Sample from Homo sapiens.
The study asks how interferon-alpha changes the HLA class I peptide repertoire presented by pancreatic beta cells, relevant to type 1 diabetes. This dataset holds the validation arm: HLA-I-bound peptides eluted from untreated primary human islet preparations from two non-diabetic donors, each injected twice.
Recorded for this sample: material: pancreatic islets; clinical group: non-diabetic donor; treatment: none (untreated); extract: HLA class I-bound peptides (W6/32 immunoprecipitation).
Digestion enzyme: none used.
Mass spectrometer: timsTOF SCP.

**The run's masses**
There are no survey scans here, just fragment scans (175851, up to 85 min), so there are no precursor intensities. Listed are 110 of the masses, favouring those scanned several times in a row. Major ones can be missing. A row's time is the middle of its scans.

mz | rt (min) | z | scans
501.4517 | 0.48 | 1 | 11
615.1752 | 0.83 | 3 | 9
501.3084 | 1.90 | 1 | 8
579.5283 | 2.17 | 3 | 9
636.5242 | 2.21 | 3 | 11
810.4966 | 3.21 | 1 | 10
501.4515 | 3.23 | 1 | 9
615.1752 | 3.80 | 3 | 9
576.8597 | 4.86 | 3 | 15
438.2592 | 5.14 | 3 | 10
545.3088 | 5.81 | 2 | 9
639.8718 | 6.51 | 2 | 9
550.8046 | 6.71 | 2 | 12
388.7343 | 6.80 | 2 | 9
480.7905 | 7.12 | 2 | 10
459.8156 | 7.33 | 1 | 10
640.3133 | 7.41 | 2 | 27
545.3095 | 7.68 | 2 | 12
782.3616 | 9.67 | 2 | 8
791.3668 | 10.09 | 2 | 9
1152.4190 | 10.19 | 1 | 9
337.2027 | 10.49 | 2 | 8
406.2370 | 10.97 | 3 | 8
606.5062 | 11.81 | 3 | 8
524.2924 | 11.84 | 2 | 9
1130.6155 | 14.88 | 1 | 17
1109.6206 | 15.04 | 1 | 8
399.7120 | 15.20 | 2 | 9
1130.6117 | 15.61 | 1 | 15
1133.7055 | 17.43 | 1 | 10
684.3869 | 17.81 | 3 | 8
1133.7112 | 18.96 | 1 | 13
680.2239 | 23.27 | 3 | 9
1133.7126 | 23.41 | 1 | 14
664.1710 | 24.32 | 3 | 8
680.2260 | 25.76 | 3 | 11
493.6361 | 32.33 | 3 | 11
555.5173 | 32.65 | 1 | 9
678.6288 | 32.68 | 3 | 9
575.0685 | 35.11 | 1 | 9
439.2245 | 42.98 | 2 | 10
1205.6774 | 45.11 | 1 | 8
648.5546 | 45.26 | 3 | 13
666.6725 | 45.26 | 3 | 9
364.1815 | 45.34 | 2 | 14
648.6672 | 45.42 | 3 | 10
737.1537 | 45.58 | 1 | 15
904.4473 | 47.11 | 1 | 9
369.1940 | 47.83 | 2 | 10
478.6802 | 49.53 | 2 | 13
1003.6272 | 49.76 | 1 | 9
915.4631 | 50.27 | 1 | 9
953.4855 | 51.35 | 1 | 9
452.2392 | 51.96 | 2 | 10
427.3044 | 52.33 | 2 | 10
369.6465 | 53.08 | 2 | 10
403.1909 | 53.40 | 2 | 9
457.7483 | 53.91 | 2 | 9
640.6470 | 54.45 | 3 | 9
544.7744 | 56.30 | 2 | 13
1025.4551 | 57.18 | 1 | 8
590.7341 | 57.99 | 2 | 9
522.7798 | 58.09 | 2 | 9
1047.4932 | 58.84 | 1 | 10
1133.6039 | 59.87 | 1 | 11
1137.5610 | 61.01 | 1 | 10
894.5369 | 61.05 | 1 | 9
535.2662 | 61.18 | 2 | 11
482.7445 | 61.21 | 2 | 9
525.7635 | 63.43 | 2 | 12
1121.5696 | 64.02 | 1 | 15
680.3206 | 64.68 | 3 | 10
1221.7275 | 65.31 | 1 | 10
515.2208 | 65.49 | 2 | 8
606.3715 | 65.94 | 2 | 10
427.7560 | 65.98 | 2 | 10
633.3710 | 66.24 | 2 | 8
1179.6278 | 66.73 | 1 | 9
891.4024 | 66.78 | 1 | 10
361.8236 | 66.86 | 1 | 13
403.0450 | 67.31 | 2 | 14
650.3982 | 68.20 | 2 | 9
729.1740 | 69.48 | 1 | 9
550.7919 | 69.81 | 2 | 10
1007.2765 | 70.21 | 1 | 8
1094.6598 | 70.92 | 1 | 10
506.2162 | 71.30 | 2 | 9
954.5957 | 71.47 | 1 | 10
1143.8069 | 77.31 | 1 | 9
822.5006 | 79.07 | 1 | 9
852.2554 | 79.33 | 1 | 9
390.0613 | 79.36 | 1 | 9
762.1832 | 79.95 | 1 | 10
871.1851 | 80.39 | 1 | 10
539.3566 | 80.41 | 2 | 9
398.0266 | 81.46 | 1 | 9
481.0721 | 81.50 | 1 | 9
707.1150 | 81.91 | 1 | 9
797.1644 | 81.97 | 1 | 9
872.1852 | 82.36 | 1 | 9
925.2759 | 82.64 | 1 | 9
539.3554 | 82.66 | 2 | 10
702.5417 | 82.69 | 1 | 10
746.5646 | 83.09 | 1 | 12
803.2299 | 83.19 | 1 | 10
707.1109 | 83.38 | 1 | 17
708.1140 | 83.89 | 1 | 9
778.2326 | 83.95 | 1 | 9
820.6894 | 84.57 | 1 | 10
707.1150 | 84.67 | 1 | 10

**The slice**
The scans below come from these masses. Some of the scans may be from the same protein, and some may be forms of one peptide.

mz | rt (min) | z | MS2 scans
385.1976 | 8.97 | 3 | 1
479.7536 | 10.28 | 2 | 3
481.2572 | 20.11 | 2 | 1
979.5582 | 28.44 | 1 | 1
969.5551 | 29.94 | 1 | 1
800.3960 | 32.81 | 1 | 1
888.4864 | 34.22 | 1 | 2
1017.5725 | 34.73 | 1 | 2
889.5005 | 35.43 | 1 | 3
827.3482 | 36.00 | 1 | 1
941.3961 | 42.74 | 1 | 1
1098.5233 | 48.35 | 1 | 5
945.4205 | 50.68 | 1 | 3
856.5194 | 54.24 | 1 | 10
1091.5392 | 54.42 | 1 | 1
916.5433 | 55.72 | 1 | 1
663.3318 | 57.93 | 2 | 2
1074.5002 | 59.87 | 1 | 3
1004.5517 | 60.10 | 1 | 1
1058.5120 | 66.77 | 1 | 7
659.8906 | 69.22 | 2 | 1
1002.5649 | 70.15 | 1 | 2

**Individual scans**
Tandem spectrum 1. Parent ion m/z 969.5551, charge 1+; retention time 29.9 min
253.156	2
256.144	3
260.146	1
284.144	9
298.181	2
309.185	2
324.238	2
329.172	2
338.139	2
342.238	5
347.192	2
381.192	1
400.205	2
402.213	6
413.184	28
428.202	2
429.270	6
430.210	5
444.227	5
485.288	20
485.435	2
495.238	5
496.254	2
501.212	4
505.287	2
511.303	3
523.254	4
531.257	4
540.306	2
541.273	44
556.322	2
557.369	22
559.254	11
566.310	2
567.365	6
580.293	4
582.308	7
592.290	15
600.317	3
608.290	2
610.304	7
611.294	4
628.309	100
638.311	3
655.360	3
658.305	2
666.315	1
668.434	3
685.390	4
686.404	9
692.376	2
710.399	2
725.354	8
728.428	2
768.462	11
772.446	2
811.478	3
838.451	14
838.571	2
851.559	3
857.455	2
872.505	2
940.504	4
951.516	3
Sequences that fit:
1) PWEKSPIL [99%]
Identified fragments: 342.238 (y3), 429.270 (y4), 557.369 (y5), 686.404 (y6), 872.505 (y7), 284.144 (b2), 413.184 (b3), 541.273 (b4), 628.309 (b5), 725.354 (b6), 838.451 (b7), 523.254 (b4-18), 610.304 (b5-18), 611.294 (b5-17), 256.144 (a2), 600.317 (a5), 951.516 (precursor-18), 298.181 (internal-SPI), 444.227 (internal-WEK), 531.257 (internal-WEKS)

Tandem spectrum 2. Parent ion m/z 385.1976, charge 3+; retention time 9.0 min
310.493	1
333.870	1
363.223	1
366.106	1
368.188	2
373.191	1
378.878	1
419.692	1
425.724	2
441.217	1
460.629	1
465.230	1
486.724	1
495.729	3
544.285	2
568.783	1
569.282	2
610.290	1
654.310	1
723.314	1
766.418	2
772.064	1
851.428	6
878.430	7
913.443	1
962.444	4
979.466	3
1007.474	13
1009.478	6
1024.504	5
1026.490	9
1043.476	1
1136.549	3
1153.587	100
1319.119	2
Sequences that fit: no reliable match

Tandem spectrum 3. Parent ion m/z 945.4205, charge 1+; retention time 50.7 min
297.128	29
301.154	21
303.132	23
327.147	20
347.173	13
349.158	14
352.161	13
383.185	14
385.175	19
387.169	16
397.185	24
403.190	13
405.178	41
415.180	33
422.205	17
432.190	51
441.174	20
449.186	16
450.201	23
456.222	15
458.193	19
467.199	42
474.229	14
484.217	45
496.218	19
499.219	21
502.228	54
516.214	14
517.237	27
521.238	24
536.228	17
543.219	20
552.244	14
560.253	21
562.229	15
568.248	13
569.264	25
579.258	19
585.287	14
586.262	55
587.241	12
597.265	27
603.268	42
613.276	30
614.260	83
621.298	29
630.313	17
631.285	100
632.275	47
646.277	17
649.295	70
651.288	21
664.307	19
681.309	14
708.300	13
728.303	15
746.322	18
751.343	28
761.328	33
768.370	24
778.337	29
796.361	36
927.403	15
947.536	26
Sequences that fit:
1) AQTNSFFM [99%]
Identified fragments: 297.128 (y2), 746.322 (y6), 301.154 (b3), 502.228 (b5), 649.295 (b6), 796.361 (b7), 728.303 (y6-18), 397.185 (b4-18), 484.217 (b5-18), 631.285 (b6-18), 632.275 (b6-17), 474.229 (a5), 621.298 (a6), 768.370 (a7), 927.403 (precursor-18), 303.132 (internal-TNS), 349.158 (internal-NSF), 450.201 (internal-TNSF), 496.218 (internal-NSFF)

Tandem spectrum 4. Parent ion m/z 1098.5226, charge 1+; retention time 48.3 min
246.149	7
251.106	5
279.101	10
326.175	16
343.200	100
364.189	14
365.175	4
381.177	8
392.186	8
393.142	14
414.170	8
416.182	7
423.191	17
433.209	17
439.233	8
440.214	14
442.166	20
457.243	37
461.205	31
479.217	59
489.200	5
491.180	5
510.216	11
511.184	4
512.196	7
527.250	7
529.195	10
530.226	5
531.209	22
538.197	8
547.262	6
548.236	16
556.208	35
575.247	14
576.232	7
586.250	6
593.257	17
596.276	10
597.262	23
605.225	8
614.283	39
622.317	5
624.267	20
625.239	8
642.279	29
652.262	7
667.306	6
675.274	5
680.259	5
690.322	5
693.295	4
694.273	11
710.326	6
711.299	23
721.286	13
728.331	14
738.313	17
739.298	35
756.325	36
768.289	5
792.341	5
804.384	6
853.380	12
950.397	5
Sequences that fit:
1) SLYDYNPNL [99%]
Identified fragments: 246.149 (y2), 343.200 (y3), 457.243 (y4), 364.189 (b3), 479.217 (b4), 642.279 (b5), 756.325 (b6), 853.380 (b7), 439.233 (y4-18), 440.214 (y4-17), 461.205 (b4-18), 624.267 (b5-18), 738.313 (b6-18), 739.298 (b6-17), 950.397 (b8-17), 614.283 (a5), 728.331 (a6), 251.106 (internal-YD-28), 279.101 (internal-YD), 392.186 (internal-LYD), 393.142 (internal-DYN), 442.166 (internal-YDY), 556.208 (internal-YDYN)

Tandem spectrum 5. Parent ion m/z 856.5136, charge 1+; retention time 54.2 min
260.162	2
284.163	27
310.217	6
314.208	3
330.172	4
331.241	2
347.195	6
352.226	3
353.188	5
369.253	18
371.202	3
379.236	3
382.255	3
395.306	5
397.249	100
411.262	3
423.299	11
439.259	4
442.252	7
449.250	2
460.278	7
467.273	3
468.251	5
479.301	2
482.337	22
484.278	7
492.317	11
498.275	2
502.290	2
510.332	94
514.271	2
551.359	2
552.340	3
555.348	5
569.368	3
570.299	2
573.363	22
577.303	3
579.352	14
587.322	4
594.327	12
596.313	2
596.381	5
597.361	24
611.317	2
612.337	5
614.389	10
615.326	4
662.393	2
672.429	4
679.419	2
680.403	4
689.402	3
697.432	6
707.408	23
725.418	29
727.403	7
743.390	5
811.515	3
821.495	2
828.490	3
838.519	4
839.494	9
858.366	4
Sequences that fit:
1) SPVLISQL [99%]
Identified fragments: 260.162 (y2), 347.195 (y3), 460.278 (y4), 573.363 (y5), 672.429 (y6), 284.163 (b3), 397.249 (b4), 510.332 (b5), 597.361 (b6), 725.418 (b7), 555.348 (y5-18), 379.236 (b4-18), 492.317 (b5-18), 579.352 (b6-18), 707.408 (b7-18), 369.253 (a4), 482.337 (a5), 569.368 (a6), 697.432 (a7), 838.519 (precursor-18), 839.494 (precursor-17), 310.217 (internal-PVL), 314.208 (internal-LIS), 423.299 (internal-PVLI)

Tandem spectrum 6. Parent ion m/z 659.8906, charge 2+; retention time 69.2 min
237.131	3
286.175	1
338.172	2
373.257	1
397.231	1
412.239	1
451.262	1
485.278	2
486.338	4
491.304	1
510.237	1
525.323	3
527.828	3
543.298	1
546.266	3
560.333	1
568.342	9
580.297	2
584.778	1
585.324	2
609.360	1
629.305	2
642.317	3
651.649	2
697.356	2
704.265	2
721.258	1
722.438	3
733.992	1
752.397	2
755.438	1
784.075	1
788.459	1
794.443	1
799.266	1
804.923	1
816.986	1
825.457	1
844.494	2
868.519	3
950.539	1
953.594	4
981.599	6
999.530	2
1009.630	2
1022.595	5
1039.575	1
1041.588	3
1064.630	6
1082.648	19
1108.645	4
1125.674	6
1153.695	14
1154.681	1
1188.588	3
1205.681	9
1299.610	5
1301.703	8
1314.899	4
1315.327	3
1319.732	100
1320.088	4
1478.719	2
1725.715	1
Sequences that fit:
1) LPWKPVFITAF [98%]
Identified fragments: 237.131 (y2), 338.172 (y3), 451.262 (y4), 794.443 (y7), 1108.645 (y9), 1205.681 (y10), 397.231 (b3), 525.323 (b4), 868.519 (b7), 981.599 (b8), 491.304 (b8^2+), 1082.648 (b9), 1153.695 (b10), 580.297 (y5-18), 1064.630 (b9-18), 568.342 (b10-18^2+), 953.594 (a8), 286.175 (internal-ITA), 412.239 (internal-PWK), 755.438 (internal-PWKPVF), 1154.681 (b10 M+1)

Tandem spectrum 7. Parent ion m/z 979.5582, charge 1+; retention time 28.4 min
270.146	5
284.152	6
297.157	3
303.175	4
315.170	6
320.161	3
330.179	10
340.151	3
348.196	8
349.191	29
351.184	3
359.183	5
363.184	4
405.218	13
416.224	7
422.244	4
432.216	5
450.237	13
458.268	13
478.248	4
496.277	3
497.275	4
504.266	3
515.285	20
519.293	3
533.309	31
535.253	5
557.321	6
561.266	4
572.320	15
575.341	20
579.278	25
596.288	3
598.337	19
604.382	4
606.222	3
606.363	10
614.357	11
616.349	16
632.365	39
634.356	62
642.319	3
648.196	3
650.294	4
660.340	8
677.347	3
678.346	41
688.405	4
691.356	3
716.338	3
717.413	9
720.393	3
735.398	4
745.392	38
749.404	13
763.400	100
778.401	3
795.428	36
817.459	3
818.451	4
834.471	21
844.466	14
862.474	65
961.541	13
Sequences that fit:
1) ALYGKTEVV [99%]
Identified fragments: 575.341 (y5), 632.365 (y6), 795.428 (y7), 348.196 (b3), 405.218 (b4), 533.309 (b5), 634.356 (b6), 763.400 (b7), 862.474 (b8), 614.357 (y6-18), 778.401 (y7-17), 616.349 (b6-18), 745.392 (b7-18), 844.466 (b8-18), 606.363 (a6), 735.398 (a7), 834.471 (a8), 961.541 (precursor-18), 349.191 (internal-YGK), 450.237 (internal-YGKT), 458.268 (internal-KTEV)

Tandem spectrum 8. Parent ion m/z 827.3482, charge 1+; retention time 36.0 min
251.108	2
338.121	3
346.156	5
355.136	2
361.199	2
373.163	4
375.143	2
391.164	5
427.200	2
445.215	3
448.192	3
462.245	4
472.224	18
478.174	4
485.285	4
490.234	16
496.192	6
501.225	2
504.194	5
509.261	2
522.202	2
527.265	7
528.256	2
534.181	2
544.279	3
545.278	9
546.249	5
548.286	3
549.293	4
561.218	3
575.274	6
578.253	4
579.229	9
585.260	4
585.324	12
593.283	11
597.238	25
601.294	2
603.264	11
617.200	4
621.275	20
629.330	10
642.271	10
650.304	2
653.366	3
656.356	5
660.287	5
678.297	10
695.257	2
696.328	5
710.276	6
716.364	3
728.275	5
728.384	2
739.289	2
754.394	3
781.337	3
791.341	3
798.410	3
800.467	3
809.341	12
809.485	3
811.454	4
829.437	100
Sequences that fit:
1) VMTGTMGM [98%]
Identified fragments: 338.121 (y3), 496.192 (y5), 597.238 (y6), 728.275 (y7), 490.234 (b5), 621.275 (b6), 678.297 (b7), 579.229 (y6-18), 472.224 (b5-18), 603.264 (b6-18), 660.287 (b7-18), 462.245 (a5), 593.283 (a6), 650.304 (a7), 809.341 (precursor-18), 391.164 (internal-MTGT)

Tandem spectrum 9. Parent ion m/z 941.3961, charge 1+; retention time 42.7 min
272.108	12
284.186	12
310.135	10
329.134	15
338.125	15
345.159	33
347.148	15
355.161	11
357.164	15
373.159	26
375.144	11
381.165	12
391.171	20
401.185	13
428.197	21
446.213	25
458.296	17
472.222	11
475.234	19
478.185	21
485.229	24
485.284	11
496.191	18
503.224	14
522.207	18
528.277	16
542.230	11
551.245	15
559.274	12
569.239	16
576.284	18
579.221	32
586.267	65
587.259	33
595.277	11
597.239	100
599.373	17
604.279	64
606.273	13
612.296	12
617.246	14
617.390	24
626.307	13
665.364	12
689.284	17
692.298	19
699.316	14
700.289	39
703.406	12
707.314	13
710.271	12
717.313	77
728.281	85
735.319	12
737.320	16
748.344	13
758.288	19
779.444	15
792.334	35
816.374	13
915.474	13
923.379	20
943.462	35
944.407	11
Compared with scan 8, this peptide measures about 114.05 Da heavier. Shared peaks include that scan's y3, y5, y6 and y7. Moved by the same mass: scan 8's b5 to 604.279 (b6 here), b6 to 735.319 (b7 here), b7 to 792.334 (b8 here).
Sequences that fit:
1) NVMTGTMGM [99%]
Identified fragments: 338.125 (y3), 496.191 (y5), 597.239 (y6), 728.281 (y7), 345.159 (b3), 446.213 (b4), 503.224 (b5), 604.279 (b6), 735.319 (b7), 792.334 (b8), 478.185 (y5-18), 579.221 (y6-18), 710.271 (y7-18), 428.197 (b4-18), 586.267 (b6-18), 587.259 (b6-17), 717.313 (b7-18), 475.234 (a5), 576.284 (a6), 707.314 (a7), 923.379 (precursor-18), 391.171 (internal-MTGT)

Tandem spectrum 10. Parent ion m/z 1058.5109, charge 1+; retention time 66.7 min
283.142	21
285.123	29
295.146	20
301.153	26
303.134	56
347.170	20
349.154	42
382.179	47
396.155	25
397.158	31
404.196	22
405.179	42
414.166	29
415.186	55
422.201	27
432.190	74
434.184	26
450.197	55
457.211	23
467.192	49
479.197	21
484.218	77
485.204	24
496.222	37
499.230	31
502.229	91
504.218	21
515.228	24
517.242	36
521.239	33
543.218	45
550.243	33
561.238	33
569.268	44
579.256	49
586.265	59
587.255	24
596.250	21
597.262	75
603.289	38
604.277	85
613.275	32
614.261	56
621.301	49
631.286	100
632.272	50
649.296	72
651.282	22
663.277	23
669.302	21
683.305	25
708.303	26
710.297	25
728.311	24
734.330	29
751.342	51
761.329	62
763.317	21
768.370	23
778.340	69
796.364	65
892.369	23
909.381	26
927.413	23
Compared with scan 3, this peptide measures about 113.09 Da heavier. The peaks in common include that scan's b3, b5, b6 and b7.
Sequences that fit:
1) AQTNSFFML [99%]
Identified fragments: 301.153 (b3), 502.229 (b5), 649.296 (b6), 796.364 (b7), 927.413 (b8), 484.218 (b5-18), 485.204 (b5-17), 631.286 (b6-18), 632.272 (b6-17), 909.381 (b8-18), 621.301 (a6), 768.370 (a7), 285.123 (internal-TNS-18), 303.134 (internal-TNS), 349.154 (internal-NSF), 382.179 (internal-SFF), 450.197 (internal-TNSF), 496.222 (internal-NSFF)

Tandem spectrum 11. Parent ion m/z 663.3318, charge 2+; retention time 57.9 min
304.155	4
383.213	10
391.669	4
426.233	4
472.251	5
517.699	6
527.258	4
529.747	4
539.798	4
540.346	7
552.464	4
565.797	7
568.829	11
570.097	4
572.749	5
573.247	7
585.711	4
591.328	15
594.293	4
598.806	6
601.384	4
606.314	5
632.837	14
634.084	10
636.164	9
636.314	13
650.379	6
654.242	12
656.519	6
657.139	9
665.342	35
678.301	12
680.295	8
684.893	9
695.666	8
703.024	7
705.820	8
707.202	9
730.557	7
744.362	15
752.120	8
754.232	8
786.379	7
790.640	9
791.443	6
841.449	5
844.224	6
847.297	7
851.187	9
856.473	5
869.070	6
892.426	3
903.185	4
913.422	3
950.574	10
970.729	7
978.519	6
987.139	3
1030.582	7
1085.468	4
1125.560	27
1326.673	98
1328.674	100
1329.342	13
Sequences that fit: unidentified

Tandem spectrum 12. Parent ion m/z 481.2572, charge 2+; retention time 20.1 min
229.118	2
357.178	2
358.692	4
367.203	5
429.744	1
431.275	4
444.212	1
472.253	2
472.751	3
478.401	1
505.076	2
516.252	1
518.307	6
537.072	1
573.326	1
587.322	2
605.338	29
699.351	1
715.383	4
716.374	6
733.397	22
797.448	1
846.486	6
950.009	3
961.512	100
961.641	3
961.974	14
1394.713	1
Sequences that fit:
1) DIQSSGRAK [99%]
Identified fragments: 431.275 (y4), 518.307 (y5), 605.338 (y6), 733.397 (y7), 367.203 (y7^2+), 846.486 (y8), 229.118 (b2), 357.178 (b3), 444.212 (b4), 587.322 (y6-18), 715.383 (y7-18), 716.374 (y7-17), 358.692 (y7-17^2+), 472.253 (precursor-18^2+), 472.751 (precursor-17^2+), 961.512 (precursor)

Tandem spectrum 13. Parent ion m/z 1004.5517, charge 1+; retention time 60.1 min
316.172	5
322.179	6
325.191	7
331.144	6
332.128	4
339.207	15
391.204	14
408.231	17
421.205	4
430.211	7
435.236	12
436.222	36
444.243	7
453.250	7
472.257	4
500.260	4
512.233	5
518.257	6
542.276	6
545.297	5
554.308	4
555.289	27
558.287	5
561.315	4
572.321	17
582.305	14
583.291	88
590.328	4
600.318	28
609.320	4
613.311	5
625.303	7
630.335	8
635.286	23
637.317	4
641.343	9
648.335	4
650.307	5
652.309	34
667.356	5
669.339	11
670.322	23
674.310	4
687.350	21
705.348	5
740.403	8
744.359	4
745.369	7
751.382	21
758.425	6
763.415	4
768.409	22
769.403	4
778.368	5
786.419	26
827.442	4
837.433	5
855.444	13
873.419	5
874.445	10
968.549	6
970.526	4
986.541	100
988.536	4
Sequences that fit:
1) QPINFSVSL [95%]
Identified fragments: 339.207 (b3), 453.250 (b4), 600.318 (b5), 687.350 (b6), 786.419 (b7), 648.335 (y6-18), 435.236 (b4-18), 436.222 (b4-17), 582.305 (b5-18), 583.291 (b5-17), 669.339 (b6-18), 670.322 (b6-17), 768.409 (b7-18), 769.403 (b7-17), 855.444 (b8-18), 572.321 (a5), 758.425 (a7), 986.541 (precursor-18), 325.191 (internal-PIN), 421.205 (internal-FSVS), 472.257 (internal-PINF)

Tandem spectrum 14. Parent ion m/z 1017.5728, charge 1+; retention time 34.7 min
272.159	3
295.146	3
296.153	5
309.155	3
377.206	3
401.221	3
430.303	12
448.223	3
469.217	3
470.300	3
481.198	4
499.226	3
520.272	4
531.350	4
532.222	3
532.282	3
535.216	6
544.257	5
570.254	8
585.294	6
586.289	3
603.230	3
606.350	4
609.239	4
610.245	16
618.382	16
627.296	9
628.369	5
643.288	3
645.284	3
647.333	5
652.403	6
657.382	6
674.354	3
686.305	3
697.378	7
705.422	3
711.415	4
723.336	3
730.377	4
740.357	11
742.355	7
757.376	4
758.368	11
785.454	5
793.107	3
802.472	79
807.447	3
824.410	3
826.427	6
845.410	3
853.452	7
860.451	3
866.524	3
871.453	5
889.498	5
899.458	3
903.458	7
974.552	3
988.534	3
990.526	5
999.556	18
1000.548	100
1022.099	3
Sequences that fit:
1) QSPSSTGLLK [99%]
Identified fragments: 430.303 (y4), 531.350 (y5), 618.382 (y6), 802.472 (y8), 889.498 (y9), 645.284 (b7), 758.368 (b8), 871.453 (b9), 570.254 (b6-18), 740.357 (b8-18), 730.377 (a8), 999.556 (precursor-18), 272.159 (internal-TGL)

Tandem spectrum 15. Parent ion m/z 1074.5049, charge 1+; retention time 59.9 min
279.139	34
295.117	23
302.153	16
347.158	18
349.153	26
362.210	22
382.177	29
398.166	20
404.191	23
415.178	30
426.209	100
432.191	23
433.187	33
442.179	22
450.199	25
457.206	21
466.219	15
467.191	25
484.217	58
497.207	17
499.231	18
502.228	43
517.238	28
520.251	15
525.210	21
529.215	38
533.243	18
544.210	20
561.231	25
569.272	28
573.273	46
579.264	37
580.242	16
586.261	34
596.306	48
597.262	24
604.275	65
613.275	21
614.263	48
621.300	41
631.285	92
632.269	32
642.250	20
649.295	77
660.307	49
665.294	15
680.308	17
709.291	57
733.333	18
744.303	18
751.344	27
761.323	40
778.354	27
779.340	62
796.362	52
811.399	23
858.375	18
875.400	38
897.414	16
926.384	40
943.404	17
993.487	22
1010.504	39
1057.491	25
Relative to scan 10, the neutral mass is about 15.99 Da heavier. Recurring here: that scan's b5, b6 and b7. Moved by the same mass: scan 10's b8 to 943.404.
Sequences that fit:
1) AQTNSFFM[Oxidation]L [99%]
Identified fragments: 279.139 (y2), 426.209 (y3), 573.273 (y4), 660.307 (y5), 875.400 (y7), 502.228 (b5), 649.295 (b6), 796.362 (b7), 943.404 (b8), 362.210 (y3-64), 596.306 (y5-64), 811.399 (y7-64), 858.375 (y7-17), 398.166 (b4-17), 484.217 (b5-18), 631.285 (b6-18), 632.269 (b6-17), 778.354 (b7-18), 779.340 (b7-17), 926.384 (b8-17), 621.300 (a6), 1010.504 (precursor-64), 1057.491 (precursor-17), 295.117 (internal-FM[Oxidation]), 349.153 (internal-NSF), 382.177 (internal-SFF), 442.179 (internal-FFM[Oxidation]), 450.199 (internal-TNSF), 529.215 (internal-SFFM[Oxidation])

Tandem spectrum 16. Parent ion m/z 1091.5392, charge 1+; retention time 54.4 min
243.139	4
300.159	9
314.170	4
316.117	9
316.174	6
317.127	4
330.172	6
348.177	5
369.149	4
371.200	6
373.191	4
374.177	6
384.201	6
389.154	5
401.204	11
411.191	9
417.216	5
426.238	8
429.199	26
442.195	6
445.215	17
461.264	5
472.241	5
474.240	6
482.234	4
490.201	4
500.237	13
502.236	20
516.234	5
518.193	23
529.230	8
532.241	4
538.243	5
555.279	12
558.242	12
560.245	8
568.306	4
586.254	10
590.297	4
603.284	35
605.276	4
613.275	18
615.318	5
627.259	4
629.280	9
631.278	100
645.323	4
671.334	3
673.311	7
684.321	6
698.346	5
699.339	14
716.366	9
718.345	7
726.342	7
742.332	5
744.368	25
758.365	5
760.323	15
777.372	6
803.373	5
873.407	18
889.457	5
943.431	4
Sequences that fit:
1) AMIEGEIESL [99%]
Identified fragments: 348.177 (y3), 461.264 (y4), 889.457 (y8), 316.174 (b3), 445.215 (b4), 502.236 (b5), 631.278 (b6), 744.368 (b7), 873.407 (b8), 330.172 (y3-18), 758.365 (y7-18), 613.275 (b6-18), 417.216 (a4), 474.240 (a5), 603.284 (a6), 716.366 (a7), 300.159 (internal-IEG), 316.117 (internal-EGE), 374.177 (internal-MIE), 429.199 (internal-IEGE)

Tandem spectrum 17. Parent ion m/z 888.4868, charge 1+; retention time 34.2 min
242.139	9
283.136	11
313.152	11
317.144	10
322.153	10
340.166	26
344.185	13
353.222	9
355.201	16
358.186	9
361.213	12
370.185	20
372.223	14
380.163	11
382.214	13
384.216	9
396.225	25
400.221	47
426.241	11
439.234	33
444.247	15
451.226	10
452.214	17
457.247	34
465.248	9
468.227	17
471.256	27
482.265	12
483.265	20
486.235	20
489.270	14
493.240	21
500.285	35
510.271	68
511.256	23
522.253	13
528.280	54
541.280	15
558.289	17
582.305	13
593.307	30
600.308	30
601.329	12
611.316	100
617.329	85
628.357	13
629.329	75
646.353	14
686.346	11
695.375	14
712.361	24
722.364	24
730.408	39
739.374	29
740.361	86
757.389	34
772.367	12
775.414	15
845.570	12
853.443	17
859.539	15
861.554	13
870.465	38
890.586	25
Sequences that fit:
1) ASLQGATQL [99%]
Identified fragments: 361.213 (y3), 489.270 (y5), 617.329 (y6), 730.408 (y7), 400.221 (b4), 457.247 (b5), 528.280 (b6), 629.329 (b7), 757.389 (b8), 471.256 (y5-18), 600.308 (y6-17), 382.214 (b4-18), 439.234 (b5-18), 510.271 (b6-18), 511.256 (b6-17), 611.316 (b7-18), 739.374 (b8-18), 740.361 (b8-17), 372.223 (a4), 500.285 (a6), 601.329 (a7), 870.465 (precursor-18)

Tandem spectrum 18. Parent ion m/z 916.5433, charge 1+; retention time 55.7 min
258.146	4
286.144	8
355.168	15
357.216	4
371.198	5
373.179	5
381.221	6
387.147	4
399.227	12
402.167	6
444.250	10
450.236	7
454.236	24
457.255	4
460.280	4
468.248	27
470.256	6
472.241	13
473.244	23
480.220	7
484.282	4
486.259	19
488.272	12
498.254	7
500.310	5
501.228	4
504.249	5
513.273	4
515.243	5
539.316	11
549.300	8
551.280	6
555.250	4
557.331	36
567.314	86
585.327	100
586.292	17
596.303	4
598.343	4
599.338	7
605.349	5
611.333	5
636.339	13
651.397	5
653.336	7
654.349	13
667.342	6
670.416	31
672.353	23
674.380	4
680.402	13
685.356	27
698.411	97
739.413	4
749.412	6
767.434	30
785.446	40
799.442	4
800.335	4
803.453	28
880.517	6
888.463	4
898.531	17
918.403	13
Sequences that fit:
1) IPTSSVLSL [99%]
Identified fragments: 605.349 (y6), 803.453 (y8), 399.227 (b4), 486.259 (b5), 585.327 (b6), 698.411 (b7), 785.446 (b8), 500.310 (y5-18), 381.221 (b4-18), 468.248 (b5-18), 567.314 (b6-18), 680.402 (b7-18), 767.434 (b8-18), 557.331 (a6), 670.416 (a7), 898.531 (precursor-18), 286.144 (internal-PTS), 373.179 (internal-PTSS), 472.241 (internal-PTSSV)

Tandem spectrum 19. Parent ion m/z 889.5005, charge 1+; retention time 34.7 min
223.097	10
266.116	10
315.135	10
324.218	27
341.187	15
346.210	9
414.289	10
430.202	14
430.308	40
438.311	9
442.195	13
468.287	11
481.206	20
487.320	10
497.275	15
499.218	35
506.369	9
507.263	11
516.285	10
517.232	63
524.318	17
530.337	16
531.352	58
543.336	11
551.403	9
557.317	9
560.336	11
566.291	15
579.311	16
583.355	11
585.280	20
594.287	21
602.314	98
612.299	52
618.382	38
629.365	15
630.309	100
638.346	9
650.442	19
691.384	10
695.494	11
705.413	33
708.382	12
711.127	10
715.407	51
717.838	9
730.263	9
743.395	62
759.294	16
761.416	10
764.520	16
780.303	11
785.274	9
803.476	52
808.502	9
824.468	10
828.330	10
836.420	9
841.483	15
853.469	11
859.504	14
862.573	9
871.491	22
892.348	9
Against scan 14, the neutral mass is about 128.07 Da lighter. The peaks in common include scan 14's y4, y5 and y6. Shifted by that mass: that scan's b8 to 630.309 (b7 here), b9 to 743.395 (b8 here).
Sequences that fit:
1) SPSSTGLLK [99%]
Identified fragments: 430.308 (y4), 531.352 (y5), 618.382 (y6), 705.413 (y7), 517.232 (b6), 630.309 (b7), 743.395 (b8), 442.195 (b5-18), 499.218 (b6-18), 612.299 (b7-18), 602.314 (a7), 715.407 (a8), 871.491 (precursor-18)

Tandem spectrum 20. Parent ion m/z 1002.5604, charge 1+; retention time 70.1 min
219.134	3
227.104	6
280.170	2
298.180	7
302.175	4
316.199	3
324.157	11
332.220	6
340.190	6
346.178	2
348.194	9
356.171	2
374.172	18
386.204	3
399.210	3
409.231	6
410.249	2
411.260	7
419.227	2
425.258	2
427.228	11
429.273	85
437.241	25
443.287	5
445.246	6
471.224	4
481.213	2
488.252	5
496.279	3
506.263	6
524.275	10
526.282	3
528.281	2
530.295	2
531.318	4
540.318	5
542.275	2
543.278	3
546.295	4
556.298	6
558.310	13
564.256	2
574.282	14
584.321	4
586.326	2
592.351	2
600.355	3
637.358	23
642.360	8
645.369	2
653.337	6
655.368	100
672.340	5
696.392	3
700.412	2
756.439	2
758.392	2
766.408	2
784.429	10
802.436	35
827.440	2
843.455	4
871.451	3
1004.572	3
Sequences that fit:
1) SLFPEPLSI [99%]
Identified fragments: 219.134 (y2), 332.220 (y3), 429.273 (y4), 558.310 (y5), 655.368 (y6), 802.436 (y7), 348.194 (b3), 445.246 (b4), 574.282 (b5), 784.429 (b7), 871.451 (b8), 411.260 (y4-18), 637.358 (y6-18), 427.228 (b4-18), 653.337 (b6-18), 766.408 (b7-18), 546.295 (a5), 756.439 (a7), 843.455 (a8), 227.104 (internal-PE), 280.170 (internal-PLS-18), 298.180 (internal-PLS), 324.157 (internal-PEP), 340.190 (internal-EPL), 374.172 (internal-FPE), 437.241 (internal-PEPL), 471.224 (internal-FPEP), 524.275 (internal-PEPLS)

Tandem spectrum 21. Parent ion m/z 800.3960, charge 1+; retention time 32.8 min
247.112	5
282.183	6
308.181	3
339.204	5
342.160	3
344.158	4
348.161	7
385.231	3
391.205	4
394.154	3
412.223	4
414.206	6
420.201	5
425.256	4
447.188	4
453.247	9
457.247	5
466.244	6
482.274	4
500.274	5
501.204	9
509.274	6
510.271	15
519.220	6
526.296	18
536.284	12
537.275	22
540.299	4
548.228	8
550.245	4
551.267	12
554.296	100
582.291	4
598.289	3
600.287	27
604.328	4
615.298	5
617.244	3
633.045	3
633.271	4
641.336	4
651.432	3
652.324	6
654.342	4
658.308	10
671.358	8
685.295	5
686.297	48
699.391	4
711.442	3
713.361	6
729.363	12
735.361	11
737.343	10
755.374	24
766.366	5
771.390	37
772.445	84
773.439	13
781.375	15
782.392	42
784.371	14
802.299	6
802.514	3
Sequences that fit:
1) APLGNTPM [99%]
Identified fragments: 247.112 (y2), 348.161 (y3), 519.220 (y5), 729.363 (y7), 282.183 (b3), 339.204 (b4), 453.247 (b5), 554.296 (b6), 536.284 (b6-18), 425.256 (a5), 526.296 (a6), 782.392 (precursor-18)

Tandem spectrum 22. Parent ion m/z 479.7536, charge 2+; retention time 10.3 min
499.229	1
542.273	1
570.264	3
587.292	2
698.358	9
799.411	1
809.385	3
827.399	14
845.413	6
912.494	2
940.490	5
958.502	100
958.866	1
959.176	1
Sequences that fit:
1) [Gln->pyro-Glu]-QSSGRAKEL [99%]
Identified fragments: 499.229 (b5), 570.264 (b6), 698.358 (b7), 827.399 (b8), 809.385 (b8-18), 542.273 (a6), 799.411 (a8), 958.502 (precursor)

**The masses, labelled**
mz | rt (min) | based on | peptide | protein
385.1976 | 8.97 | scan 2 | unassigned | -
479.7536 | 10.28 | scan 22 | [Gln->pyro-Glu]-QSSGRAKEL | EIF3CL (or a close relative)
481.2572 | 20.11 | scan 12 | DIQSSGRAK | EIF3CL (or a close relative)
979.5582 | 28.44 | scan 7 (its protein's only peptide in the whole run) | ALYGKTEVV | CASKIN2 (rests on one peptide)
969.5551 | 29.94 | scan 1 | PWEKSPIL | IBTK
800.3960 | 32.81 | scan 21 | APLGNTPM | CLINT1
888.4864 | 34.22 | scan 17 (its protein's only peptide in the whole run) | ASLQGATQL | HDAC3 (rests on one peptide)
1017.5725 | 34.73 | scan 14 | QSPSSTGLLK | IBTK
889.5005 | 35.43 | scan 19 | SPSSTGLLK | IBTK
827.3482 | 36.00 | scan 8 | VMTGTMGM | CLINT1
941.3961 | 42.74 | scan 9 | NVMTGTMGM | CLINT1
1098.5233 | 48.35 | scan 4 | SLYDYNPNL | EIF3CL (or a close relative)
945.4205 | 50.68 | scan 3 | AQTNSFFM | REG1B
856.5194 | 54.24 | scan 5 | SPVLISQL | SEC16A
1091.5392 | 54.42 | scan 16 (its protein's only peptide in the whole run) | AMIEGEIESL | USP25 (rests on one peptide)
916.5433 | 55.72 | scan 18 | IPTSSVLSL | SEC16A
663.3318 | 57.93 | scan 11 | unassigned | -
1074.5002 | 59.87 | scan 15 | AQTNSFFM[Oxidation]L | REG1B
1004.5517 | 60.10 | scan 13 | QPINFSVSL | SEC16A
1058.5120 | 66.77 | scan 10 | AQTNSFFML | REG1B
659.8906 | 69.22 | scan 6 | LPWKPVFITAF | MIA3
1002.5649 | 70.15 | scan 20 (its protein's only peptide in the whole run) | SLFPEPLSI | VEPH1 (rests on one peptide)

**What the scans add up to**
- Scans 1, 14 and 19: 3 peptides of Inhibitor of Bruton tyrosine kinase (IBTK, Q9P2D0). These scans cover residues 1003-1012 and 1079-1086 of its 1353 residues.
- Scans 3, 10 and 15: 2 peptides of Lithostathine-1-beta (REG1B, P48304). These scans cover residues 2-10 of its 166 residues.
- Scans 4, 12 and 22: 3 peptides of Eukaryotic translation initiation factor 3 subunit C-like protein (EIF3CL, B5ME19). These scans cover residues 382-390 and 636-646 of its 914 residues. Each could also come from a close relative.
- Scans 5, 13 and 18: 3 peptides of Protein transport protein Sec16A (SEC16A, O15027). These scans cover residues 841-849, 888-896 and 1841-1848 of its 2357 residues.
- Scans 8, 9 and 21: 3 peptides of Clathrin interactor 1 (CLINT1, Q14677). These scans cover residues 555-571 of its 625 residues.